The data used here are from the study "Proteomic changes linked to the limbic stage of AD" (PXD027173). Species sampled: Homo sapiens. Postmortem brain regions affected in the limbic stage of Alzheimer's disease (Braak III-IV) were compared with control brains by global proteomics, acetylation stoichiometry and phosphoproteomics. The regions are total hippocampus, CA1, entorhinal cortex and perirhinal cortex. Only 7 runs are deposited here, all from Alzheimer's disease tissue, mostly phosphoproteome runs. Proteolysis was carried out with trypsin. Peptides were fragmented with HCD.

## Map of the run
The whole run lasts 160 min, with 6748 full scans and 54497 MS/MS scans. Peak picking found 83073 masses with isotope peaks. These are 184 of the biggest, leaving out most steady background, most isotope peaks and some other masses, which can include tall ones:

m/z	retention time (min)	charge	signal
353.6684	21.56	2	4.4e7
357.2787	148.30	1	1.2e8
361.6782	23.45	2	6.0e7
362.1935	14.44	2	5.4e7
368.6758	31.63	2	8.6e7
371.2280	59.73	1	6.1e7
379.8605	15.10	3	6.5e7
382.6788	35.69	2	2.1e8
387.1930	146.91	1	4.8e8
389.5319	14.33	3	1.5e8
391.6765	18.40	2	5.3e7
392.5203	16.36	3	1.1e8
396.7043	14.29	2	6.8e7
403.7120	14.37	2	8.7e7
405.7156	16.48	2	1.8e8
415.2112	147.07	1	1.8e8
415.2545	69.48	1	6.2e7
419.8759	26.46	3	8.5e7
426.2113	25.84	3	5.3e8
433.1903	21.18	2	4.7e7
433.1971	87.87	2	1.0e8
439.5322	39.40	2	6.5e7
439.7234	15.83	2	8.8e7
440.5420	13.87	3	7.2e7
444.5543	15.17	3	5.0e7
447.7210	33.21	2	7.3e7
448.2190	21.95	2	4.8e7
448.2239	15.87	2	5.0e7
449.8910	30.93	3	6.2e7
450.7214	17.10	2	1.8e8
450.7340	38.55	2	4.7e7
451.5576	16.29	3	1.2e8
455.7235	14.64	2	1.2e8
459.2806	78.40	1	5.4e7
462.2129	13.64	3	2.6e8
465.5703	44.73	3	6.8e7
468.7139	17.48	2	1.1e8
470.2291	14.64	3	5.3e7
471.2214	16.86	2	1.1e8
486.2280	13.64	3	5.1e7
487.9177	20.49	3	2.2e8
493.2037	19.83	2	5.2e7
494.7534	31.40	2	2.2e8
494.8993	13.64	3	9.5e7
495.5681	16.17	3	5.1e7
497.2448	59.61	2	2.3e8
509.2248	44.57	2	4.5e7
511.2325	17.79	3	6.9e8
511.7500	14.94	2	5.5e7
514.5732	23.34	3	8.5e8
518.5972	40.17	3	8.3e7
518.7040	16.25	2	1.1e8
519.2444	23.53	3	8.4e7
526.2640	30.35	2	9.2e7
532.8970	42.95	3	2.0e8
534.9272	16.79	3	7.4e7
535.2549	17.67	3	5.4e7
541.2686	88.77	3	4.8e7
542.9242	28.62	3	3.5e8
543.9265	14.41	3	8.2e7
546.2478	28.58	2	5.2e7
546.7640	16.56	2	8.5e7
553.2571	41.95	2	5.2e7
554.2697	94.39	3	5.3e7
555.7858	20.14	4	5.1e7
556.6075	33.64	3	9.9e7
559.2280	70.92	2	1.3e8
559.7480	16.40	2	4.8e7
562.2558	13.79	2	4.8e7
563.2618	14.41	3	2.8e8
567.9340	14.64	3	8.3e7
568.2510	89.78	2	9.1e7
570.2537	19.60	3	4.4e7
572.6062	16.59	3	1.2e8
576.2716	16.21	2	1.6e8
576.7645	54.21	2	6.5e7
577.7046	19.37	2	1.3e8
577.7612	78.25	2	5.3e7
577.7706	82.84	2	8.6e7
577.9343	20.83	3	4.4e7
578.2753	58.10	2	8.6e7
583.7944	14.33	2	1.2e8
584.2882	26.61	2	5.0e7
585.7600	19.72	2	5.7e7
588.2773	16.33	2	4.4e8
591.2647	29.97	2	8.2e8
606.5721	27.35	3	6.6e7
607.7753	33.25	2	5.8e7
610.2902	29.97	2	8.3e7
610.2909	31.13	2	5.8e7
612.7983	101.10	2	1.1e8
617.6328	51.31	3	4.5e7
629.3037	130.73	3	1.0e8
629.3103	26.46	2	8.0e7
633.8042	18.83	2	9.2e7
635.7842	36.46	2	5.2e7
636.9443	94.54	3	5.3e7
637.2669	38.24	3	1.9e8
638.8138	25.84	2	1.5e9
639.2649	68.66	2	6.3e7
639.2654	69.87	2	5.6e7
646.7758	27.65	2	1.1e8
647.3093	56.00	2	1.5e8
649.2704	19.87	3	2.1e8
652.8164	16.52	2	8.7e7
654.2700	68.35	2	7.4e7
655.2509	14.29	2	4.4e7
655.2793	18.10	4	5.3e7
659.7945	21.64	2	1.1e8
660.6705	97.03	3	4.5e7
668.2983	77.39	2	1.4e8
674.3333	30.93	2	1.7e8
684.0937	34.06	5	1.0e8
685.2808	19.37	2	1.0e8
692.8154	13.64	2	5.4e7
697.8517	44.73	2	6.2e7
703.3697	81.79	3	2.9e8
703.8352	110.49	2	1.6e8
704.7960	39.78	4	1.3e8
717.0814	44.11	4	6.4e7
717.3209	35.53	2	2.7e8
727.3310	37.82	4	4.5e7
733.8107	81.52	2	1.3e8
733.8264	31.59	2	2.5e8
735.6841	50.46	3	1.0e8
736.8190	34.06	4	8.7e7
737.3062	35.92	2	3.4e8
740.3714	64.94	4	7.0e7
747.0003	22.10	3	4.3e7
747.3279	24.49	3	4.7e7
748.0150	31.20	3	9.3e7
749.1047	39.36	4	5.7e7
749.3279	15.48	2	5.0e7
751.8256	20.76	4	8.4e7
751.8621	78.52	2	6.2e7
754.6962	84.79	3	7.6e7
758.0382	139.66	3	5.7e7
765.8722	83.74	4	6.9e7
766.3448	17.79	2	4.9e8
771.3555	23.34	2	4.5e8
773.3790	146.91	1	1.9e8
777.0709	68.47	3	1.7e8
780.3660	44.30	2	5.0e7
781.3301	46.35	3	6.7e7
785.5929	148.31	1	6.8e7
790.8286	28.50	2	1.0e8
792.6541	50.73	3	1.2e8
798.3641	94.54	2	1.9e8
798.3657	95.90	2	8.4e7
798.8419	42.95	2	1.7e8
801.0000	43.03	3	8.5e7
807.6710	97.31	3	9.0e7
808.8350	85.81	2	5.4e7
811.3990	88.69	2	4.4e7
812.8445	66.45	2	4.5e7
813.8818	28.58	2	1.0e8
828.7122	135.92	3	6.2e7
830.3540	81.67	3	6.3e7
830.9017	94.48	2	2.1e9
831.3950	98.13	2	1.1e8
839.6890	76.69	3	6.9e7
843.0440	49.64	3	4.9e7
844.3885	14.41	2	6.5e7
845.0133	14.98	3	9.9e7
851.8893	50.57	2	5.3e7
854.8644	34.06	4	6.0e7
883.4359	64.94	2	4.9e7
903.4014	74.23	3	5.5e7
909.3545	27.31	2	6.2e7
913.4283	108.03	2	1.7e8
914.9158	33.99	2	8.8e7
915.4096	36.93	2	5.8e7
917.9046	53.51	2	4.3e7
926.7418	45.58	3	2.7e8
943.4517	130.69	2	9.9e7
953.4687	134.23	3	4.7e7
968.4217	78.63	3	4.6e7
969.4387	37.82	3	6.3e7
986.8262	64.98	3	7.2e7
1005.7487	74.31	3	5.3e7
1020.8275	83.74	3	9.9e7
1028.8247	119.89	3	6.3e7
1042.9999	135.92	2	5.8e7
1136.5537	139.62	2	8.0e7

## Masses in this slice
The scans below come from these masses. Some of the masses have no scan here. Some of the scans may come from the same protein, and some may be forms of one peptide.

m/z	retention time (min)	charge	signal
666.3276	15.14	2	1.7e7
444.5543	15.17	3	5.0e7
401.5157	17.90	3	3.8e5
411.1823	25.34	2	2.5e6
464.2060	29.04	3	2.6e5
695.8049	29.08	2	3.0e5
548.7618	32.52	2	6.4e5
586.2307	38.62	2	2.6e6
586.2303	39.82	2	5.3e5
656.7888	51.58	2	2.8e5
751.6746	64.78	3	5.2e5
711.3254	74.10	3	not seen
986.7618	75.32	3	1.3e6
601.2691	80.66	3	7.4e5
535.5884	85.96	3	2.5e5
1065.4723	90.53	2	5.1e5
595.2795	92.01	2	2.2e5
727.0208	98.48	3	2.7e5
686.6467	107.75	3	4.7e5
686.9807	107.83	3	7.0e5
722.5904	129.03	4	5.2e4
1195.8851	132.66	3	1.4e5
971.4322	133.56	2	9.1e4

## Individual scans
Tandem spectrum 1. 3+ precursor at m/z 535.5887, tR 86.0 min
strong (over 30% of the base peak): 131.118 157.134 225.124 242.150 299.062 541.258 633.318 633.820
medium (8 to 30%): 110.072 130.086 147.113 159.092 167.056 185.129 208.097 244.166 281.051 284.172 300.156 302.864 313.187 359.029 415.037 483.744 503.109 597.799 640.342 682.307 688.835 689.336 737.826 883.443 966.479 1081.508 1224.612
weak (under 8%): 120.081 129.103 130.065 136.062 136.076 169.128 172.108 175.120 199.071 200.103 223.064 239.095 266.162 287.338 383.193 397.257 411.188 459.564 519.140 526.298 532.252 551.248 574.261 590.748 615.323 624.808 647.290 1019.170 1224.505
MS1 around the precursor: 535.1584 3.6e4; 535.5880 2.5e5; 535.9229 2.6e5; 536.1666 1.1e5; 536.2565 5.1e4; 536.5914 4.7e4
Likeliest peptide: LQALDT(+79.97)GWNELHK, probability 0.99
Source protein: Spectrin beta chain, non-erythrocytic 1 (SPTBN1, Q01082)
Peak assignments: imm H = 110.072 | y1-H2O = 129.103 | y1-NH3 = 130.086 | y1 = 147.113 | internal AL-CO = 157.134 | imm W = 159.092 | internal QA-CO = 172.108 | internal AL = 185.129 | internal QA = 200.103 | b2-NH3 = 225.124 | b2 = 242.150 | y2-H2O = 266.162 | y2 = 284.172 | internal ALD = 300.156 | b3 = 313.187 | y3 = 397.257 | y8-H3PO4^2 = 483.744 | y4 = 526.298 | y9-H3PO4^2 = 541.258 | y10-H3PO4^2 = 597.799 | y11-H3PO4^2 = 633.318 | y11-H3PO4^2 iso1 = 633.820 | y5 = 640.342 | y11^2 = 682.307 | y12-NH3^2 = 737.826 | y7 = 883.443 | y8-H3PO4 = 966.479 | y9-H3PO4 = 1081.508

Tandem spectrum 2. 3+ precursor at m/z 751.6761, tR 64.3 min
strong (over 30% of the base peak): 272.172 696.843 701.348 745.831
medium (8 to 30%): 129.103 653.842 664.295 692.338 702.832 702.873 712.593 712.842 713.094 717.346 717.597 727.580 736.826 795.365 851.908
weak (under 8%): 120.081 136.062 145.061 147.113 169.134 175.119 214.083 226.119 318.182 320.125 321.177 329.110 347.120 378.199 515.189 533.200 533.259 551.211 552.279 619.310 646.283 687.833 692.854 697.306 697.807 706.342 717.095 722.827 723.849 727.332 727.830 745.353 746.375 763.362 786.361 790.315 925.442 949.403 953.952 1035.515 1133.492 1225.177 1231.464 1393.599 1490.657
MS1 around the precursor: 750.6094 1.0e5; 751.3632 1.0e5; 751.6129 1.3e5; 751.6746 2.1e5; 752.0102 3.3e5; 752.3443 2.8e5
Likeliest peptide: GSSDGFIVPPNKDGT(+79.97)PPEGSSK, probability 0.99
Source protein: Adhesion G protein-coupled receptor L3 (ADGRL3, Q9HAR2)
Peak assignments: imm F = 120.081 | y1-H2O = 129.103 | b2 = 145.061 | y1 = 147.113 | b3-H2O = 214.083 | internal GFI = 318.182 | internal DGF = 320.125 | y3 = 321.177 | b4-H2O = 329.110 | b4 = 347.120 | y4 = 378.199 | b6-H2O = 533.200 | b6 = 551.211 | internal PPNKD = 552.279 | b7-H2O = 646.283 | b7 = 664.295 | y14-H3PO4^2 = 696.843 | y13^2 = 697.306 | y13^2 iso1 = 697.807 | y7 = 701.348 | y14-H2O^2 = 736.826 | b8-H2O = 745.353 | y14^2 = 745.831 | y15-H3PO4^2 = 746.375 | b8 = 763.362 | y15-H2O^2 = 786.361 | y15^2 = 795.365 | y16^2 = 851.908 | y17^2 = 925.442 | y18^2 = 953.952 | y13 = 1393.599 | y14 = 1490.657

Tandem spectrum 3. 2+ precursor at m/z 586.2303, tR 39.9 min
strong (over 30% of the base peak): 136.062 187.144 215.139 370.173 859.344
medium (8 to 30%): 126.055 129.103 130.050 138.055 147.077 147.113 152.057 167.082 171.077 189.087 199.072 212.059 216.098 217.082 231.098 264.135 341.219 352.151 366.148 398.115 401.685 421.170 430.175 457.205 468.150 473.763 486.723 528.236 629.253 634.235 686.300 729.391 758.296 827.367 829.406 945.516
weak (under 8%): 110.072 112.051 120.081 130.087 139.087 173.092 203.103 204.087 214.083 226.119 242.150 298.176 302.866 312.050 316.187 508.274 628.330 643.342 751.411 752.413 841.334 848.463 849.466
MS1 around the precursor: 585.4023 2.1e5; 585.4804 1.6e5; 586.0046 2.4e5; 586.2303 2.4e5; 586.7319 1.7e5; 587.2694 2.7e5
Likeliest peptide: TLTEGDSPGS(+79.97)Q, probability 0.95
Source protein: Transmembrane ascorbate-dependent reductase CYB561 (CYB561, P49447)
Peak assignments: y1-NH3 = 130.050 | y1 = 147.077 | a2 = 187.144 | internal TE-CO = 203.103 | b2 = 215.139 | y2-H3PO4 = 216.098 | internal TE = 231.098 | b3-H2O = 298.176 | b3 = 316.187 | y4-H3PO4 = 370.173 | y5-H3PO4 = 457.205 | y4 = 468.150 | y7-H3PO4 = 629.253 | b7-H2O = 686.300 | y8-H3PO4 = 758.296 | y9-H3PO4 = 859.344

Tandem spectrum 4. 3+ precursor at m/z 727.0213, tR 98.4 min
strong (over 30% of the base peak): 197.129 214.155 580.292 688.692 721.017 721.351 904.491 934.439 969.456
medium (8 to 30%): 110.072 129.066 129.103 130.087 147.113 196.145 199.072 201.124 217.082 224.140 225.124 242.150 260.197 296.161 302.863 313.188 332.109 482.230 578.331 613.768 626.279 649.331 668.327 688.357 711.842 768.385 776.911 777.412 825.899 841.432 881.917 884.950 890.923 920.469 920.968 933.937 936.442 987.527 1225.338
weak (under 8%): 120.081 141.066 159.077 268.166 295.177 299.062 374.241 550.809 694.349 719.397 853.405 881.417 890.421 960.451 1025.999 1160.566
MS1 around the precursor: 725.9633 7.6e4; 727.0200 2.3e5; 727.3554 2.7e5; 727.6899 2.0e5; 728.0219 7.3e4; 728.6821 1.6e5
Likeliest peptide: QLASEDISHIT(+79.97)PTQGFNIK, probability 0.95
Source protein: ADP-ribosylation factor-like protein 3 (ARL3, P36405)
Peak assignments: imm H = 110.072 | imm F = 120.081 | y1-H2O = 129.103 | y1-NH3 = 130.087 | internal AS-H2O = 141.066 | y1 = 147.113 | internal AS = 159.077 | internal SE-H2O = 199.072 | internal IS = 201.124 | a2 = 214.155 | internal SE = 217.082 | b2-H2O = 224.140 | b2-NH3 = 225.124 | b2 = 242.150 | y2 = 260.197 | b3-H2O = 295.177 | b3-NH3 = 296.161 | b3 = 313.188 | internal SED = 332.109 | y3 = 374.241 | b9-H2O^2 = 482.230 | y10-H3PO4^2 = 550.809 | y5 = 578.331 | b6-H2O = 626.279 | y11^2 = 668.327 | y12^2 = 711.842 | y13-H3PO4^2 = 719.397 | prec-H2O^3 = 721.017 | prec-NH3^3 = 721.351 | y13^2 = 768.385 | y14-H3PO4^2 = 776.911 | y14-H3PO4^2 iso1 = 777.412 | y14^2 = 825.899 | y15-H3PO4^2 = 841.432 | y15-H2O^2 = 881.417 | y15-H2O^2 iso1 = 881.917 | y16-H3PO4^2 = 884.950 | y15^2 = 890.421 | y15^2 iso1 = 890.923 | y8 = 904.491 | y17-H3PO4^2 = 920.469 | y17-H3PO4^2 iso1 = 920.968 | y16^2 = 933.937 | y16^2 iso1 = 934.439 | y17-H2O^2 = 960.451 | y17^2 = 969.456 | y9-H3PO4 = 987.527 | y18^2 = 1025.999

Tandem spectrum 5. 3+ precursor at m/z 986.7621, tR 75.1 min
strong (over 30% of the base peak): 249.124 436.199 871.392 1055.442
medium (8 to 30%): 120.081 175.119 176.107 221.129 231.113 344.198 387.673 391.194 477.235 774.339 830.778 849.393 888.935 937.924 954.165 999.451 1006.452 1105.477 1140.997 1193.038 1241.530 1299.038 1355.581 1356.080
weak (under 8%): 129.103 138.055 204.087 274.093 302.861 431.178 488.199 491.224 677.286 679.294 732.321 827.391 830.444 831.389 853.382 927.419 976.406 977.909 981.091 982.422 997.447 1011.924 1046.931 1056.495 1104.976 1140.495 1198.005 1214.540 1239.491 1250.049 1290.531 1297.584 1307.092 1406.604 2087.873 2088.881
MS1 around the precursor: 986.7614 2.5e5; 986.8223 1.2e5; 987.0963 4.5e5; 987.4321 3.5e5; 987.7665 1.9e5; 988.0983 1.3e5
Likeliest peptide: FTIDSDAVSASS(+79.97)PEKESQQPPGGGDTDR, probability 0.70 / FTIDSDAVSAS(+79.97)SPEKESQQPPGGGDTDR, probability 0.25
The fragments leave the site open.
Source protein: Rho guanine nucleotide exchange factor TIAM1 (TIAM1, Q13009)
Peak assignments, assuming the first: imm F = 120.081 | y1 = 175.119 | a2 = 221.129 | b2-H2O = 231.113 | b2 = 249.124 | b3-H2O = 344.198 | y8^2 = 387.673 | y3 = 391.194 | internal IDSD = 431.178 | y9^2 = 436.199 | b4 = 477.235 | y10-H2O^2 = 491.224 | y7 = 677.286 | b6 = 679.294 | b7-H2O = 732.321 | y8 = 774.339 | b8-H2O = 831.389 | b8 = 849.393 | y9-H2O = 853.382 | y9 = 871.392 | y18-H3PO4^2 = 927.419 | y18^2 = 976.406 | prec-NH3^3 = 981.091 | y10-NH3 = 982.422 | y10 = 999.451 | y20-H3PO4^2 = 1006.452 | y19^2 = 1011.924 | y20-NH3^2 = 1046.931 | y20^2 = 1055.442 | y21^2 = 1104.976 | y21^2 iso1 = 1105.477 | y22^2 = 1140.495 | y22^2 iso1 = 1140.997 | y23^2 = 1198.005 | y12 = 1214.540 | y24^2 = 1241.530 | y25-H3PO4^2 = 1250.049 | y25-NH3^2 = 1290.531 | y25^2 = 1299.038 | y26^2 = 1355.581 | y26^2 iso1 = 1356.080 | b19 = 2087.873 | b19 iso1 = 2088.881

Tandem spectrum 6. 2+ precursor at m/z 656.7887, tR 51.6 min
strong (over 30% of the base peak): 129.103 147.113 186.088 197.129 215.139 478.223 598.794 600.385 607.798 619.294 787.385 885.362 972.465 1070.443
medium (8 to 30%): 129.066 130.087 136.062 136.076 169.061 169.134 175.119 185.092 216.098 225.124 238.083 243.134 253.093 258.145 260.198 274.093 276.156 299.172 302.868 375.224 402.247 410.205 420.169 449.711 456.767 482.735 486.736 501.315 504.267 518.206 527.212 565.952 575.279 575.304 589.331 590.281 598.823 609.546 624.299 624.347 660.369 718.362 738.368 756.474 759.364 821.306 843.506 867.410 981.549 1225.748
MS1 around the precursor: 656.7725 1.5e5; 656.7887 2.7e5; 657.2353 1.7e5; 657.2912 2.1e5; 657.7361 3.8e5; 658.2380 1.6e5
Likeliest peptide: EIGQS(+79.97)VDEVEK, probability 0.99
Source protein: Spectrin beta chain, non-erythrocytic 1 (SPTBN1, Q01082)
Peak assignments: y1-H2O = 129.103 | y1-NH3 = 130.087 | y1 = 147.113 | internal GQ = 186.088 | a2 = 215.139 | b2-H2O = 225.124 | b2 = 243.134 | y2-H2O = 258.145 | y2 = 276.156 | internal IGQ = 299.172 | y3 = 375.224 | b4-H2O = 410.205 | y9-H3PO4^2 = 486.736 | y4 = 504.267 | y9-NH3^2 = 527.212 | prec-H3PO4^2 = 607.798 | y5 = 619.294 | y6 = 718.362 | y7-H3PO4 = 787.385 | y7 = 885.362 | y9-H3PO4 = 972.465 | y9 = 1070.443

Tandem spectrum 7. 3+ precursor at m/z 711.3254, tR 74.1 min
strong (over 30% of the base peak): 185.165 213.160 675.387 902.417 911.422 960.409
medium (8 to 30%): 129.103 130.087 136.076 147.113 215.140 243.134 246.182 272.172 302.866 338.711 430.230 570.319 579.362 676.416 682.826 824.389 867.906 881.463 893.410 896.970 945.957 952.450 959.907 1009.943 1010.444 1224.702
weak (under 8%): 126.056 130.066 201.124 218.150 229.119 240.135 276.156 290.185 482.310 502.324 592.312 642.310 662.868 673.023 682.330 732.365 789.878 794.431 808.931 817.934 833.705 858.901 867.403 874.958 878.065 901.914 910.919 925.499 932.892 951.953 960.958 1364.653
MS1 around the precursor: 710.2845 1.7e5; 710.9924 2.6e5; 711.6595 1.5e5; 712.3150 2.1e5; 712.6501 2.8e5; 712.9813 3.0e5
Likeliest peptide: IVSS(+79.97)SDVGHDEYSTQSLVK isolated at M+1, probability 0.30 / IVSSS(+79.97)DVGHDEYSTQSLVK isolated at M+1, probability 0.30
The fragments leave the site open.
Source protein: Spectrin beta chain, non-erythrocytic 1 (SPTBN1, Q01082), if the peptide is right
Peak assignments, assuming the first: y1-H2O = 129.103 | y1-NH3 = 130.087 | imm Y = 136.076 | y1 = 147.113 | a2 = 185.165 | b2 = 213.160 | y4-NH3^2 = 215.140 | y2 = 246.182 | internal TQSL = 430.230 | y12^2 = 682.330 | y12^2 iso1 = 682.826 | y16-H3PO4^2 = 867.403 | y16-H3PO4^2 iso1 = 867.906 | y17-H3PO4^2 = 910.919 | y17-H3PO4^2 iso1 = 911.422 | y8 = 925.499 | y17^2 = 959.907 | y17^2 iso1 = 960.409

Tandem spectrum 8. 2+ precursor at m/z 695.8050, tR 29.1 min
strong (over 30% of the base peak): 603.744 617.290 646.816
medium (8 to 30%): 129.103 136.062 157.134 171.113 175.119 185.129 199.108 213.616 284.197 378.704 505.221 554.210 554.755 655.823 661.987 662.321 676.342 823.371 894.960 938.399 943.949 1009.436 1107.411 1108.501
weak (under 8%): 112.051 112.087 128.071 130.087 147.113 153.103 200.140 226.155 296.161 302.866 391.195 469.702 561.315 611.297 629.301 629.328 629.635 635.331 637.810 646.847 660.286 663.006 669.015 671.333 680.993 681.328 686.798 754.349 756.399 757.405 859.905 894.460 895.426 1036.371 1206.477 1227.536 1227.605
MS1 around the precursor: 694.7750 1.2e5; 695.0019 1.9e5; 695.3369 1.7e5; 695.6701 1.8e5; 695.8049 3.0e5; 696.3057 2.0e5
Likeliest peptide: ALVADS(+79.97)HPESER, probability 0.99
Source protein: Spectrin beta chain, non-erythrocytic 1 (SPTBN1, Q01082)
Peak assignments: imm R-NH3 = 112.087 | a2 = 157.134 | internal VA = 171.113 | y1 = 175.119 | b2 = 185.129 | b3 = 284.197 | y3 = 391.195 | y8-H3PO4^2 = 469.702 | y9-H3PO4^2 = 505.221 | y9^2 = 554.210 | y10-H3PO4^2 = 554.755 | y10^2 = 603.744 | y11-H3PO4^2 = 611.297 | y5 = 617.290 | prec-H3PO4^2 = 646.816 | y11^2 = 660.286 | b7-H3PO4 = 676.342 | prec-H2O^2 = 686.798 | y6 = 754.349 | y7-H3PO4 = 823.371 | y8-H3PO4 = 938.399 | y9-H3PO4 = 1009.436 | y8 = 1036.371 | y9 = 1107.411 | y10-H3PO4 = 1108.501 | y10 = 1206.477

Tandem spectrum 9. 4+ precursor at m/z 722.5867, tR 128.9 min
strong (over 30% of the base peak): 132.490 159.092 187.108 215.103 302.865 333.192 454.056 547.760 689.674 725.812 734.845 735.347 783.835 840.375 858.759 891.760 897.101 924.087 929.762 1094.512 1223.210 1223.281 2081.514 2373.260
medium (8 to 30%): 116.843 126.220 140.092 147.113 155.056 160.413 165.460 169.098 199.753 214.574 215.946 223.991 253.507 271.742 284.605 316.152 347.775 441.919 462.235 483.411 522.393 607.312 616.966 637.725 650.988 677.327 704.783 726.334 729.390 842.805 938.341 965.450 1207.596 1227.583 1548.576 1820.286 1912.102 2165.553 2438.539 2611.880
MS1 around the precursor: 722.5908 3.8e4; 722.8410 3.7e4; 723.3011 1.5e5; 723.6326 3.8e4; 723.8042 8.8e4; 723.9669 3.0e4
Likeliest peptide: VDTVNHLADELINSGHSDAAT(+79.97)IAEWK isolated at M+1, probability 0.60 / VDTVNHLADELINSGHS(+79.97)DAATIAEWK isolated at M+1, probability 0.15 / VDTVNHLADELINS(+79.97)GHSDAATIAEWK isolated at M+1, probability 0.15
The fragments leave the site open.
Source protein: Spectrin beta chain, non-erythrocytic 1 (SPTBN1, Q01082)
Peak assignments, assuming the first: y1 = 147.113 | imm W = 159.092 | a2 = 187.108 | b2 = 215.103 | b3 = 316.152 | y2 = 333.192 | y3 = 462.235 | b10^2 = 547.760 | y6-H3PO4 = 729.390 | y14-H3PO4^2 = 734.845 | y14-H3PO4^2 iso1 = 735.347 | y14^2 = 783.835 | y15^2 = 840.375 | y25^3 = 929.762 | b10 = 1094.512 | b11 = 1207.596

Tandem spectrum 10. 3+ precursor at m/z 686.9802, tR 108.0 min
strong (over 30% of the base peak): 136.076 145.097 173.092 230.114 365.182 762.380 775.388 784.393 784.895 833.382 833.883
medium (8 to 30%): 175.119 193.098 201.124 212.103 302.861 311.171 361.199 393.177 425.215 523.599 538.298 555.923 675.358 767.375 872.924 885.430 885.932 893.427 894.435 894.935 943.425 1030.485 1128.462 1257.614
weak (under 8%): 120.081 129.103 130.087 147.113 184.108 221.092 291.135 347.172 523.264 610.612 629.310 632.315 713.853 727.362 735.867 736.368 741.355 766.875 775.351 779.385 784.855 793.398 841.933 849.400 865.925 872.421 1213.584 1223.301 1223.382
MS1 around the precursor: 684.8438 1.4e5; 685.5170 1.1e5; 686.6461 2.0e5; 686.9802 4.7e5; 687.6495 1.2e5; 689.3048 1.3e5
Likeliest peptide: TAGYPNVNIHNFT(+79.97)TSWR isolated at M+1, probability 0.45 / TAGYPNVNIHNFTTS(+79.97)WR isolated at M+1, probability 0.30 / TAGYPNVNIHNFTT(+79.97)SWR isolated at M+1, probability 0.20
The fragments leave the site open.
Source protein: Spectrin beta chain, non-erythrocytic 1 (SPTBN1, Q01082)
Peak assignments, assuming the first: imm F = 120.081 | imm Y = 136.076 | a2 = 145.097 | b2 = 173.092 | y1 = 175.119 | internal GY-CO = 193.098 | b3-H2O = 212.103 | internal GY = 221.092 | b3 = 230.114 | internal PNV = 311.171 | y2 = 361.199 | a4 = 365.182 | b4 = 393.177 | internal PNVN = 425.215 | internal PNVNI = 538.298 | y10-H3PO4^2 = 629.310 | y5-H3PO4 = 632.315 | internal PNVNIH = 675.358 | y12-H3PO4^2 = 735.867 | y12-H3PO4^2 iso1 = 736.368 | y6-H3PO4 = 779.385 | y13-H3PO4^2 = 784.393 | y12^2 = 784.855 | y13-H3PO4^2 iso1 = 784.895 | y13^2 = 833.382 | y13^2 iso1 = 833.883 | y14-H3PO4^2 = 865.925 | y7-H3PO4 = 893.427 | y15-H3PO4^2 = 894.435 | y15-H3PO4^2 iso1 = 894.935 | y15^2 = 943.425 | y8-H3PO4 = 1030.485 | y8 = 1128.462 | y10-H3PO4 = 1257.614

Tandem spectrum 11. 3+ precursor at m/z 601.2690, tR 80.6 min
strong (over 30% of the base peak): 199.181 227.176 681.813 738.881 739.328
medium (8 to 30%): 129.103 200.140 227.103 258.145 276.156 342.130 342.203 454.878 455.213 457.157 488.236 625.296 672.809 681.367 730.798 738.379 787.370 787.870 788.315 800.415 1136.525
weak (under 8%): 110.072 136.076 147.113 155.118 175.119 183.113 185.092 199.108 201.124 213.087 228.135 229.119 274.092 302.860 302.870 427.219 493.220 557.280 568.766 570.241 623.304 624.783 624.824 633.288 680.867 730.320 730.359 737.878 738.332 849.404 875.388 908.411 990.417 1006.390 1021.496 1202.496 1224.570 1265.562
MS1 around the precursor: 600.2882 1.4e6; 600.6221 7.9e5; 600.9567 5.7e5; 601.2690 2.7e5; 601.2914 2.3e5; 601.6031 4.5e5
Likeliest peptide: LLDPEDIS(+79.97)VDHPDEK, probability 0.99
Source protein: Spectrin beta chain, non-erythrocytic 1 (SPTBN1, Q01082)
Peak assignments: imm H = 110.072 | y1-H2O = 129.103 | y1 = 147.113 | internal DP-CO = 185.092 | internal PE-CO = 199.108 | a2 = 199.181 | internal LD-CO = 201.124 | internal DP = 213.087 | internal PE = 227.103 | b2 = 227.176 | internal LD = 229.119 | y2-H2O = 258.145 | y2 = 276.156 | internal DPE = 342.130 | b3 = 342.203 | internal LDPE = 455.213 | internal DPED = 457.157 | y4 = 488.236 | y10-H3PO4^2 = 568.766 | y5 = 625.296 | y11-H3PO4^2 = 633.288 | y12-H3PO4^2 = 681.813 | y12^2 = 730.798 | y13-H3PO4^2 = 739.328 | y13^2 = 788.315 | y8-H3PO4 = 908.411 | y8 = 1006.390 | y9-H3PO4 = 1021.496 | y10-H3PO4 = 1136.525 | y11-H3PO4 = 1265.562

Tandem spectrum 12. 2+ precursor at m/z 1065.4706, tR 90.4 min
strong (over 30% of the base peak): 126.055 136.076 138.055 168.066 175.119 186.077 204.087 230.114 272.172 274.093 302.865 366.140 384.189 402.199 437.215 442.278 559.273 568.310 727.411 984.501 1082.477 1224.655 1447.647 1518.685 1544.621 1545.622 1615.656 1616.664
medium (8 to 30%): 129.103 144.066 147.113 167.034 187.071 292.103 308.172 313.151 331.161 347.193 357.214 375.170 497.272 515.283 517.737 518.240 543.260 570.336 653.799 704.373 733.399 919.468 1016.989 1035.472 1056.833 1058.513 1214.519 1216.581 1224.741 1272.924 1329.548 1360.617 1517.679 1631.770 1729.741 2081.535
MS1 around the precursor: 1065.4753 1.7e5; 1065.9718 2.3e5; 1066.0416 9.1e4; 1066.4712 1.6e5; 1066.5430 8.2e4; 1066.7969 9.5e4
Likeliest peptide: TQTAIASEDMPNTLT(+79.97)EAEK, probability 0.95
Source protein: Spectrin beta chain, non-erythrocytic 1 (SPTBN1, Q01082)
Peak assignments: y1-H2O = 129.103 | y1 = 147.113 | b2 = 230.114 | b3-H2O = 313.151 | b3 = 331.161 | y3 = 347.193 | internal TAIA = 357.214 | b4-H2O = 384.189 | b4 = 402.199 | b5-H2O = 497.272 | b5 = 515.283 | y5-H3PO4 = 559.273 | b6-H2O = 568.310 | y9-H3PO4 = 984.501 | y9 = 1082.477 | b13 = 1360.617 | y14-H3PO4 = 1517.679 | y13 = 1544.621 | y14 = 1615.656

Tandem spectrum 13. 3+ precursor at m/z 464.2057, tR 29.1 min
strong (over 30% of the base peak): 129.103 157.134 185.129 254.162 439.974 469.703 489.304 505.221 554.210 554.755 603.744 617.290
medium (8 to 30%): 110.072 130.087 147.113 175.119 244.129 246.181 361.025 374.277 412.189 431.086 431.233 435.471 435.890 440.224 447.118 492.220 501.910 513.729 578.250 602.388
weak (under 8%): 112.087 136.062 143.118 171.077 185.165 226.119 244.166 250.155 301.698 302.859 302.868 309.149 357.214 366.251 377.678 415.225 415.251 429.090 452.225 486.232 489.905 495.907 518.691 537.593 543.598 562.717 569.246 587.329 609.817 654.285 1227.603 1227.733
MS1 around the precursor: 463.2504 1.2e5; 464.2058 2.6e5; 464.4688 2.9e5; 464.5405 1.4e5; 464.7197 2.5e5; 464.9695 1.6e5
Same neutral mass as scan 8, at another charge and at about the same time. The peaks in common include that scan's b2, y1, y5, y9^2 and y10^2.
Likeliest peptide: ALVADS(+79.97)HPESER, probability 0.99
Source protein: Spectrin beta chain, non-erythrocytic 1 (SPTBN1, Q01082)
Peak assignments: imm H = 110.072 | imm R-NH3 = 112.087 | a2 = 157.134 | y1 = 175.119 | b2 = 185.129 | y5^2 = 309.149 | y6^2 = 377.678 | y7-H3PO4^2 = 412.189 | y8-H3PO4^2 = 469.703 | y9-H3PO4^2 = 505.221 | y8^2 = 518.691 | y9^2 = 554.210 | y10-H3PO4^2 = 554.755 | y10^2 = 603.744 | y5 = 617.290

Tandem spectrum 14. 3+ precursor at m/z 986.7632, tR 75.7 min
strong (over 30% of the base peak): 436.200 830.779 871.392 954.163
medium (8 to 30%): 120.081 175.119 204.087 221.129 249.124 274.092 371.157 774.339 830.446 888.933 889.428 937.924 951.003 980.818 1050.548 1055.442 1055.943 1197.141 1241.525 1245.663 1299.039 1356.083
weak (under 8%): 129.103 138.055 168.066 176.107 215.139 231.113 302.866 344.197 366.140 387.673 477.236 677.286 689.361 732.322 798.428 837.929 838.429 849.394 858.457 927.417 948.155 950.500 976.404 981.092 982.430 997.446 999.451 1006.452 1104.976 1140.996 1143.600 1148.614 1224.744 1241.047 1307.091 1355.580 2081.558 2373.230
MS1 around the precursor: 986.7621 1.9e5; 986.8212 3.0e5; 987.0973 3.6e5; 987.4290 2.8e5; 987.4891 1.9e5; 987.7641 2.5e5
Likeliest peptide: FTIDSDAVSASSPEKES(+79.97)QQPPGGGDTDR, probability 0.50 / FTIDSDAVSASS(+79.97)PEKESQQPPGGGDTDR, probability 0.30 / FTIDSDAVSAS(+79.97)SPEKESQQPPGGGDTDR, probability 0.10
The fragments leave the site open.
Source protein: Rho guanine nucleotide exchange factor TIAM1 (TIAM1, Q13009)
Peak assignments, assuming the first: imm F = 120.081 | y1 = 175.119 | a2 = 221.129 | b2-H2O = 231.113 | b2 = 249.124 | b3-H2O = 344.197 | y8^2 = 387.673 | y9^2 = 436.200 | b4 = 477.236 | y7 = 677.286 | b7-H2O = 732.322 | y8 = 774.339 | b8 = 849.394 | y9 = 871.392 | y18-H3PO4^2 = 927.417 | y18^2 = 976.404 | prec-NH3^3 = 981.092 | y10-NH3 = 982.430 | y10 = 999.451 | y20-H3PO4^2 = 1006.452 | y20^2 = 1055.442 | y20^2 iso1 = 1055.943 | y21^2 = 1104.976 | y24^2 = 1241.525 | y25^2 = 1299.039 | y26^2 = 1355.580

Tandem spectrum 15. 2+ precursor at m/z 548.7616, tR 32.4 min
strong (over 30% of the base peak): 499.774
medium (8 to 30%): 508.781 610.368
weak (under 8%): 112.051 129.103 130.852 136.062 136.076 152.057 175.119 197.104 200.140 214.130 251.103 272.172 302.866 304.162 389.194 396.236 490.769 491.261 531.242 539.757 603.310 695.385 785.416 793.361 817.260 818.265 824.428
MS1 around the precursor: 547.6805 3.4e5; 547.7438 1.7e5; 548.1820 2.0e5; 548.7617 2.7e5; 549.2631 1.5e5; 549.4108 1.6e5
Likeliest peptide: GRLS(+79.97)GIEER, probability 0.99
Source protein: Spectrin beta chain, non-erythrocytic 1 (SPTBN1, Q01082)
Peak assignments: y1 = 175.119 | b2-NH3 = 197.104 | b2 = 214.130 | y2 = 304.162 | b4-H3PO4 = 396.236 | prec-H3PO4^2 = 499.774 | prec-H2O^2 = 539.757 | y5 = 603.310 | b7-H3PO4 = 695.385 | y7-H3PO4 = 785.416 | b7 = 793.361 | b8-H3PO4 = 824.428

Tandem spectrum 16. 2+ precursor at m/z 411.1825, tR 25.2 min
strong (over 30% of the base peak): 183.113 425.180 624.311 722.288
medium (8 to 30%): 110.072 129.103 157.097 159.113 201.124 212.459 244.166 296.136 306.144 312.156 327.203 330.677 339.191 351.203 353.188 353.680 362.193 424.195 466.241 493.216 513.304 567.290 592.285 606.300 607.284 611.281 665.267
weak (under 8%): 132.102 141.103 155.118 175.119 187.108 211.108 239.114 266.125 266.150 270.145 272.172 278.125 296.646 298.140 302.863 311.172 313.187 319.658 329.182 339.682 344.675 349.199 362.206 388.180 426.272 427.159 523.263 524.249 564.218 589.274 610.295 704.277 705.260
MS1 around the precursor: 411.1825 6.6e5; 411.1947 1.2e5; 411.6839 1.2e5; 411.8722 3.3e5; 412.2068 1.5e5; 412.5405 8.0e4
Likeliest peptide: VGTHQS(+79.97)L, probability 0.99
Source protein: Butyrophilin subfamily 2 member A1 (BTN2A1, Q7KYR7) (or a close relative)
Peak assignments: imm H = 110.072 | a2 = 129.103 | y1 = 132.102 | b2 = 157.097 | y2-H3PO4 = 201.124 | internal TH = 239.114 | internal HQ = 266.125 | internal GTH-H2O = 278.125 | internal GTH = 296.136 | b6-H3PO4^2 = 296.646 | y3-H3PO4 = 329.182 | prec-H3PO4^2 = 362.193 | internal GTHQ = 424.195 | y3 = 427.159 | y4-H3PO4 = 466.241 | b5 = 523.263 | y4 = 564.218 | y5-H3PO4 = 567.290 | b6-H3PO4 = 592.285 | y6-H3PO4 = 624.311 | y5 = 665.267 | y6-H2O = 704.277 | y6-NH3 = 705.260 | y6 = 722.288

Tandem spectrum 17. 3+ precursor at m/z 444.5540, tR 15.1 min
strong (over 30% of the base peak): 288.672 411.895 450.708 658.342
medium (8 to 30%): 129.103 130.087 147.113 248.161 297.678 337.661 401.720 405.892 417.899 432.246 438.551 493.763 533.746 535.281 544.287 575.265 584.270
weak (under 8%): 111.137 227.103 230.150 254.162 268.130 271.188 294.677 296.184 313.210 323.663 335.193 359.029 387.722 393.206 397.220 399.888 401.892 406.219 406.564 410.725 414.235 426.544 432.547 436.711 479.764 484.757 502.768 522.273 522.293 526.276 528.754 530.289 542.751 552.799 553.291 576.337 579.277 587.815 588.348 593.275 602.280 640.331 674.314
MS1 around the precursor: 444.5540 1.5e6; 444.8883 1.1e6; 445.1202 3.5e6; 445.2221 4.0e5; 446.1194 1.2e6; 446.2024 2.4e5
Likeliest peptide: RRPPS(+79.97)PEPSTK, probability 0.99
Source protein: Spectrin beta chain, non-erythrocytic 1 (SPTBN1, Q01082)
Peak assignments: y1-H2O = 129.103 | y1-NH3 = 130.087 | y1 = 147.113 | internal PE = 227.103 | y2-H2O = 230.150 | y2 = 248.161 | b4^2 = 254.162 | b5-H3PO4^2 = 288.672 | b2-NH3 = 296.184 | b2 = 313.210 | y3 = 335.193 | b5^2 = 337.661 | b7-H3PO4^2 = 401.720 | prec-H3PO4^3 = 411.895 | y4-H2O = 414.235 | y4 = 432.246 | prec-H2O^3 = 438.551 | b7^2 = 450.708 | b9-H3PO4^2 = 493.763 | b9-H2O^2 = 533.746 | b9^2 = 542.751 | b10-H3PO4^2 = 544.287 | b5-H3PO4 = 576.337 | y10-H2O^2 = 579.277 | b10-H2O^2 = 584.270 | b10^2 = 593.275 | y6-H2O = 640.331 | y6 = 658.342 | b5 = 674.314

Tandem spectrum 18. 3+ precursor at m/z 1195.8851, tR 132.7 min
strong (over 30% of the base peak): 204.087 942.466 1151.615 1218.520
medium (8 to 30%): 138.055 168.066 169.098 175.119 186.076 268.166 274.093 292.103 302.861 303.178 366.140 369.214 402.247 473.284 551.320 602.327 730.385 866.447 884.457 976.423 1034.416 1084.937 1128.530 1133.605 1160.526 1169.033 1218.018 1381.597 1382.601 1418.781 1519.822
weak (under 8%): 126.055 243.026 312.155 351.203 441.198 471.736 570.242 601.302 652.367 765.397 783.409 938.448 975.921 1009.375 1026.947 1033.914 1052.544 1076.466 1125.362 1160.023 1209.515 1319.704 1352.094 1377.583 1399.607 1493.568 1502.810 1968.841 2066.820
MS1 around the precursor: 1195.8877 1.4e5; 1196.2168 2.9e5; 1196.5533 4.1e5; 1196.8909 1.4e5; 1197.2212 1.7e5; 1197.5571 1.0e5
Likeliest peptide: GPSPLVTMTPAVPAVTPVDEESS(+79.97)DGEPDQEAVQR, probability 0.55 / GPSPLVTMTPAVPAVTPVDEES(+79.97)SDGEPDQEAVQR, probability 0.45
The fragments leave the site open.
Source protein: a variant or close relative of Serine/threonine-protein kinase SIK3 (SIK3, Q9Y2K2)
Peak assignments, assuming the first: internal PA = 169.098 | y1 = 175.119 | internal PAV = 268.166 | y2 = 303.178 | internal PVD = 312.155 | internal TPAV = 369.214 | y3 = 402.247 | internal PVDE = 441.198 | y8^2 = 471.736 | y4 = 473.284 | b6 = 551.320 | internal PVDEE = 570.242 | y5 = 602.327 | b7 = 652.367 | y6 = 730.385 | b8-H2O = 765.397 | b8 = 783.409 | b9-H2O = 866.447 | b9 = 884.457 | y8 = 942.466 | y18^2 = 1033.914 | b11 = 1052.544 | y10 = 1128.530 | b12-H2O = 1133.605 | b12 = 1151.615 | y22-H3PO4^2 = 1169.033 | y22-NH3^2 = 1209.515 | y22^2 = 1218.018 | y22^2 iso1 = 1218.520 | b14 = 1319.704 | y13-H3PO4 = 1399.607 | b15 = 1418.781 | b16 = 1519.822 | y18-H3PO4 = 1968.841 | y18 = 2066.820

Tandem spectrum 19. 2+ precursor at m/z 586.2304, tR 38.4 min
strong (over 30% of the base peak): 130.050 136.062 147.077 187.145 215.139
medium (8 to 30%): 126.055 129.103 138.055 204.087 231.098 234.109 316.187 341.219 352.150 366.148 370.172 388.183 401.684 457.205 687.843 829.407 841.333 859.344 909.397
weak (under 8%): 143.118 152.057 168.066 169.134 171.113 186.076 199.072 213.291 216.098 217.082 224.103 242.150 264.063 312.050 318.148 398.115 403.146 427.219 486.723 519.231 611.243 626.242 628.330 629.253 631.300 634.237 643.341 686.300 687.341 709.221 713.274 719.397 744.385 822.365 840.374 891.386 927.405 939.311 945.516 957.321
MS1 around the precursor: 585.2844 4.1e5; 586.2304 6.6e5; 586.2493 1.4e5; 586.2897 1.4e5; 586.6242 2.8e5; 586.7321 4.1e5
Same precursor as scan 3, but 2 min earlier. A modification may sit on another residue here, which would move the fragments between the two sites. The peaks in common include scan 3's b2, b3 and y1.
Likeliest peptide: TLTEGDS(+79.97)PGSQ, probability 0.99
Source protein: Transmembrane ascorbate-dependent reductase CYB561 (CYB561, P49447)
Peak assignments: y1-NH3 = 130.050 | y1 = 147.077 | a2 = 187.145 | b2 = 215.139 | y2-H2O = 216.098 | y2-NH3 = 217.082 | internal TE = 231.098 | y2 = 234.109 | b3 = 316.187 | y4-H2O = 370.172 | y4 = 388.183 | internal TEGD = 403.146 | b4-H2O = 427.219 | y5-H3PO4 = 457.205 | y7-H3PO4 = 629.253 | b7-H3PO4 = 686.300 | y7-H2O = 709.221 | b9-H3PO4 = 840.374 | y9-H3PO4 = 859.344 | b10-H3PO4 = 927.405 | y9-H2O = 939.311 | y9 = 957.321

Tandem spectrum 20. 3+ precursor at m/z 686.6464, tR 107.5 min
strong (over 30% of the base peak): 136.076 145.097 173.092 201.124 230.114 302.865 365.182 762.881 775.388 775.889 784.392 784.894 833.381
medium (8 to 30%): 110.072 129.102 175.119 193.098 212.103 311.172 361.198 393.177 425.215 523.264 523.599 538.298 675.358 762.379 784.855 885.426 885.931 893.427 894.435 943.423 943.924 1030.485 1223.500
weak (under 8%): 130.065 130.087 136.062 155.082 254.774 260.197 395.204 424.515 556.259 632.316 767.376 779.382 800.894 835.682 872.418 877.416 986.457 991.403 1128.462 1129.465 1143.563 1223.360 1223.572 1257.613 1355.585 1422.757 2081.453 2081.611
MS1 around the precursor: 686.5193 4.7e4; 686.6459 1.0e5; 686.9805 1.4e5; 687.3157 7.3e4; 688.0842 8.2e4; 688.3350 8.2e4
Likeliest peptide: TAGYPNVNIHNFT(+79.97)TSWR, probability 0.45 / TAGYPNVNIHNFTTS(+79.97)WR, probability 0.30 / TAGYPNVNIHNFTT(+79.97)SWR, probability 0.20
The fragments leave the site open.
Source protein: Spectrin beta chain, non-erythrocytic 1 (SPTBN1, Q01082)
Peak assignments, assuming the first: imm H = 110.072 | imm Y = 136.076 | a2 = 145.097 | b2-H2O = 155.082 | b2 = 173.092 | y1 = 175.119 | b3-H2O = 212.103 | b3 = 230.114 | internal PNV = 311.172 | y2 = 361.198 | a4 = 365.182 | b4 = 393.177 | internal PNVN = 425.215 | internal PNVNI = 538.298 | y5-H3PO4 = 632.316 | internal PNVNIH = 675.358 | y6-H3PO4 = 779.382 | y13-H3PO4^2 = 784.392 | y12^2 = 784.855 | y13-H3PO4^2 iso1 = 784.894 | y13^2 = 833.381 | y7-H3PO4 = 893.427 | y15-H3PO4^2 = 894.435 | y15^2 = 943.423 | y15^2 iso1 = 943.924 | y7 = 991.403 | y8-H3PO4 = 1030.485 | y8 = 1128.462 | y8 iso1 = 1129.465 | y9-H3PO4 = 1143.563 | y10-H3PO4 = 1257.613 | y10 = 1355.585

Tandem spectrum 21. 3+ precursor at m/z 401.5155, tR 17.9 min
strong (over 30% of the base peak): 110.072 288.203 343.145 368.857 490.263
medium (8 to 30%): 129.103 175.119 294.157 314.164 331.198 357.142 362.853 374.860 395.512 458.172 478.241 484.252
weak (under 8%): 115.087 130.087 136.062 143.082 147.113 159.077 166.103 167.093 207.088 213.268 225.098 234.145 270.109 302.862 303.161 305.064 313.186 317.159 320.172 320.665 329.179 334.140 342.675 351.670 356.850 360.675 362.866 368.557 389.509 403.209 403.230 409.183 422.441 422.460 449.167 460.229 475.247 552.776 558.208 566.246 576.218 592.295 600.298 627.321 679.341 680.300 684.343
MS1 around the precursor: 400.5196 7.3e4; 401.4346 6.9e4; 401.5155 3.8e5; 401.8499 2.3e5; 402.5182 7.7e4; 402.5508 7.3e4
Likeliest peptide: HS(+79.97)LTGHSDIR, probability 0.95
Source protein: Serine/threonine-protein kinase SIK3 (SIK3, Q9Y2K2)
Peak assignments: imm H = 110.072 | internal TG = 159.077 | y1 = 175.119 | b2-H3PO4 = 207.088 | internal HS = 225.098 | y2 = 288.203 | b2 = 305.064 | y5^2 = 314.164 | b3-H3PO4 = 320.172 | y6^2 = 342.675 | b7-H3PO4^2 = 351.670 | b6^2 = 357.142 | prec-H3PO4^3 = 368.857 | prec-H2O^3 = 395.512 | y3 = 403.230 | b8-H3PO4^2 = 409.183 | b8-H2O^2 = 449.167 | b8^2 = 458.172 | b5-H3PO4 = 478.241 | y9-H3PO4^2 = 484.252 | y4 = 490.263 | b5-H2O = 558.208 | b5 = 576.218 | y5 = 627.321 | y6 = 684.343

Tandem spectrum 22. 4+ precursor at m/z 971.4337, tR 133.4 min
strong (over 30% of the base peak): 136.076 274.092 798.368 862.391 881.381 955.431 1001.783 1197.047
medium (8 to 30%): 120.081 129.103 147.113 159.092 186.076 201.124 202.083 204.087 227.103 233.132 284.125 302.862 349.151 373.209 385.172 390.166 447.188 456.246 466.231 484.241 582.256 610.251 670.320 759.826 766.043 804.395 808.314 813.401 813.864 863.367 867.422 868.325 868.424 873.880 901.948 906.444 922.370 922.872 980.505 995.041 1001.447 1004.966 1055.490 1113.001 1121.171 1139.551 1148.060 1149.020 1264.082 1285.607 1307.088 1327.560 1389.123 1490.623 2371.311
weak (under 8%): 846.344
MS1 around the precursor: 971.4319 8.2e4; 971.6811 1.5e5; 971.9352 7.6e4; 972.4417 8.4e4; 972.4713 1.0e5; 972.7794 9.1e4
Likeliest peptide: SNFSSGPGFPEYGYPADTVWPAMEQVSSRPTS(+79.97)PEK, probability 0.60 / SNFSSGPGFPEYGYPADTVWPAMEQVS(+79.97)SRPTSPEK, probability 0.10 / SNFSSGPGFPEYGYPADTVWPAMEQVSS(+79.97)RPTSPEK, probability 0.10 / SNFSSGPGFPEYGYPADTVWPAMEQVSSRPT(+79.97)SPEK, probability 0.10
The fragments leave the site open.
Source protein: Protein transport protein Sec16A (SEC16A, O15027)
Peak assignments, assuming the first: imm F = 120.081 | y1-H2O = 129.103 | imm Y = 136.076 | y1 = 147.113 | imm W = 159.092 | internal TV = 201.124 | b2 = 202.083 | internal PE = 227.103 | internal PAD = 284.125 | b3 = 349.151 | y3 = 373.209 | internal PADT = 385.172 | internal PEY = 390.166 | internal PEYG = 447.188 | internal PADTV = 484.241 | internal PEYGY = 610.251 | internal PADTVW = 670.320 | y21^3 = 798.368 | y15-H3PO4^2 = 813.401 | y14^2 = 813.864 | y15^2 = 862.391 | b9-H2O = 863.367 | b9 = 881.381 | y16-H3PO4^2 = 906.444 | y16^2 = 955.431 | y26^3 = 1001.447 | y26^3 iso1 = 1001.783 | y17^2 = 1004.966 | y18^2 = 1055.490 | y19^2 = 1113.001 | y21-H3PO4^2 = 1148.060 | y21^2 = 1197.047 | y23^2 = 1307.088 | b13 = 1327.560 | b14 = 1490.623

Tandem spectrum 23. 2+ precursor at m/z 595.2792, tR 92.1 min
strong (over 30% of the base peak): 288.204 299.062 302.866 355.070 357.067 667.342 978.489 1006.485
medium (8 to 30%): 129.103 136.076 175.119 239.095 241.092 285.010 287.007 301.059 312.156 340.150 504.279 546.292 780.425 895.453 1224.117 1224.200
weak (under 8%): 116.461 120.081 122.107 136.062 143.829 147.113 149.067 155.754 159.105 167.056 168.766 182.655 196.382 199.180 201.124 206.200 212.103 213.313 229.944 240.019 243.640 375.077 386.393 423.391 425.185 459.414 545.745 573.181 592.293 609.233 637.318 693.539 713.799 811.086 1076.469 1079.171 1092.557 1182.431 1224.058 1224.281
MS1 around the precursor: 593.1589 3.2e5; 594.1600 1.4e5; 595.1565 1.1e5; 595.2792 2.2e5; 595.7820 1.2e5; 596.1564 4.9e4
Likeliest peptide: IT(+79.97)DLYTDLR, probability 0.99
Source protein: Spectrin beta chain, non-erythrocytic 1 (SPTBN1, Q01082)
Peak assignments: imm Y = 136.076 | y1 = 175.119 | y4-H2O^2 = 243.640 | y2 = 288.204 | b3-H3PO4 = 312.156 | y4 = 504.279 | prec-H3PO4^2 = 546.292 | y5 = 667.342 | y6 = 780.425 | y7 = 895.453 | y8-H3PO4 = 978.489 | y8 = 1076.469

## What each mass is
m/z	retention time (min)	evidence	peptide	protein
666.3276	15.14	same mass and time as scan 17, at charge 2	RRPPS(+79.97)PEPSTK	SPTBN1
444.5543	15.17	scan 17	RRPPS(+79.97)PEPSTK	SPTBN1
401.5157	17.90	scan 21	HS(+79.97)LTGHSDIR	SIK3
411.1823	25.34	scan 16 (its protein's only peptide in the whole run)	VGTHQS(+79.97)L	BTN2A1 (or a close relative) (rests on one peptide)
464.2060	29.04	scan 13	ALVADS(+79.97)HPESER	SPTBN1
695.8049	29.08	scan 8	ALVADS(+79.97)HPESER	SPTBN1
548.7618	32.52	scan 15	GRLS(+79.97)GIEER	SPTBN1
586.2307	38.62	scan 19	TLTEGDS(+79.97)PGSQ	CYB561
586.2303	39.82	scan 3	TLTEGDSPGS(+79.97)Q	CYB561
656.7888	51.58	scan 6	EIGQS(+79.97)VDEVEK	SPTBN1
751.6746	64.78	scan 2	GSSDGFIVPPNKDGT(+79.97)PPEGSSK	ADGRL3
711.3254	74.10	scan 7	IVSS(+79.97)SDVGHDEYSTQSLVK isolated at M+1 (only a guess)	SPTBN1, if the peptide is right
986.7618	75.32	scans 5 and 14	FTIDSDAVSASS(+79.97)PEKESQQPPGGGDTDR (site uncertain)	TIAM1
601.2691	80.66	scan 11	LLDPEDIS(+79.97)VDHPDEK	SPTBN1
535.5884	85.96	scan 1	LQALDT(+79.97)GWNELHK	SPTBN1
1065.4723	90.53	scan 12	TQTAIASEDMPNTLT(+79.97)EAEK	SPTBN1
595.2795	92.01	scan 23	IT(+79.97)DLYTDLR	SPTBN1
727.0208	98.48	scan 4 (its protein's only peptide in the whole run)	QLASEDISHIT(+79.97)PTQGFNIK	ARL3 (rests on one peptide)
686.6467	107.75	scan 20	TAGYPNVNIHNFT(+79.97)TSWR (site uncertain)	SPTBN1
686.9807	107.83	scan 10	TAGYPNVNIHNFT(+79.97)TSWR isolated at M+1 (site uncertain)	SPTBN1
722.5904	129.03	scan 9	VDTVNHLADELINSGHSDAAT(+79.97)IAEWK isolated at M+1 (site uncertain)	SPTBN1
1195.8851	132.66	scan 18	GPSPLVTMTPAVPAVTPVDEESS(+79.97)DGEPDQEAVQR (site uncertain)	a variant or close relative of SIK3
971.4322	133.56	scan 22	SNFSSGPGFPEYGYPADTVWPAMEQVSSRPTS(+79.97)PEK (site uncertain)	SEC16A

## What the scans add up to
- Scans 1, 6, 8, 9, 10, 11, 12, 13, 15, 17, 20 and 23: 10 peptides of Spectrin beta chain, non-erythrocytic 1 (SPTBN1, Q01082). These scans cover residues 75-83, 187-203, 250-264, 822-830, 1081-1099, 1144-1156, 1657-1668, 1755-1780, 2044-2054 and 2098-2108 of its 2364 residues. Scan 7 may belong here too.
- Scans 18 and 21: 2 peptides of Serine/threonine-protein kinase SIK3 (SIK3, Q9Y2K2) or of its close relatives.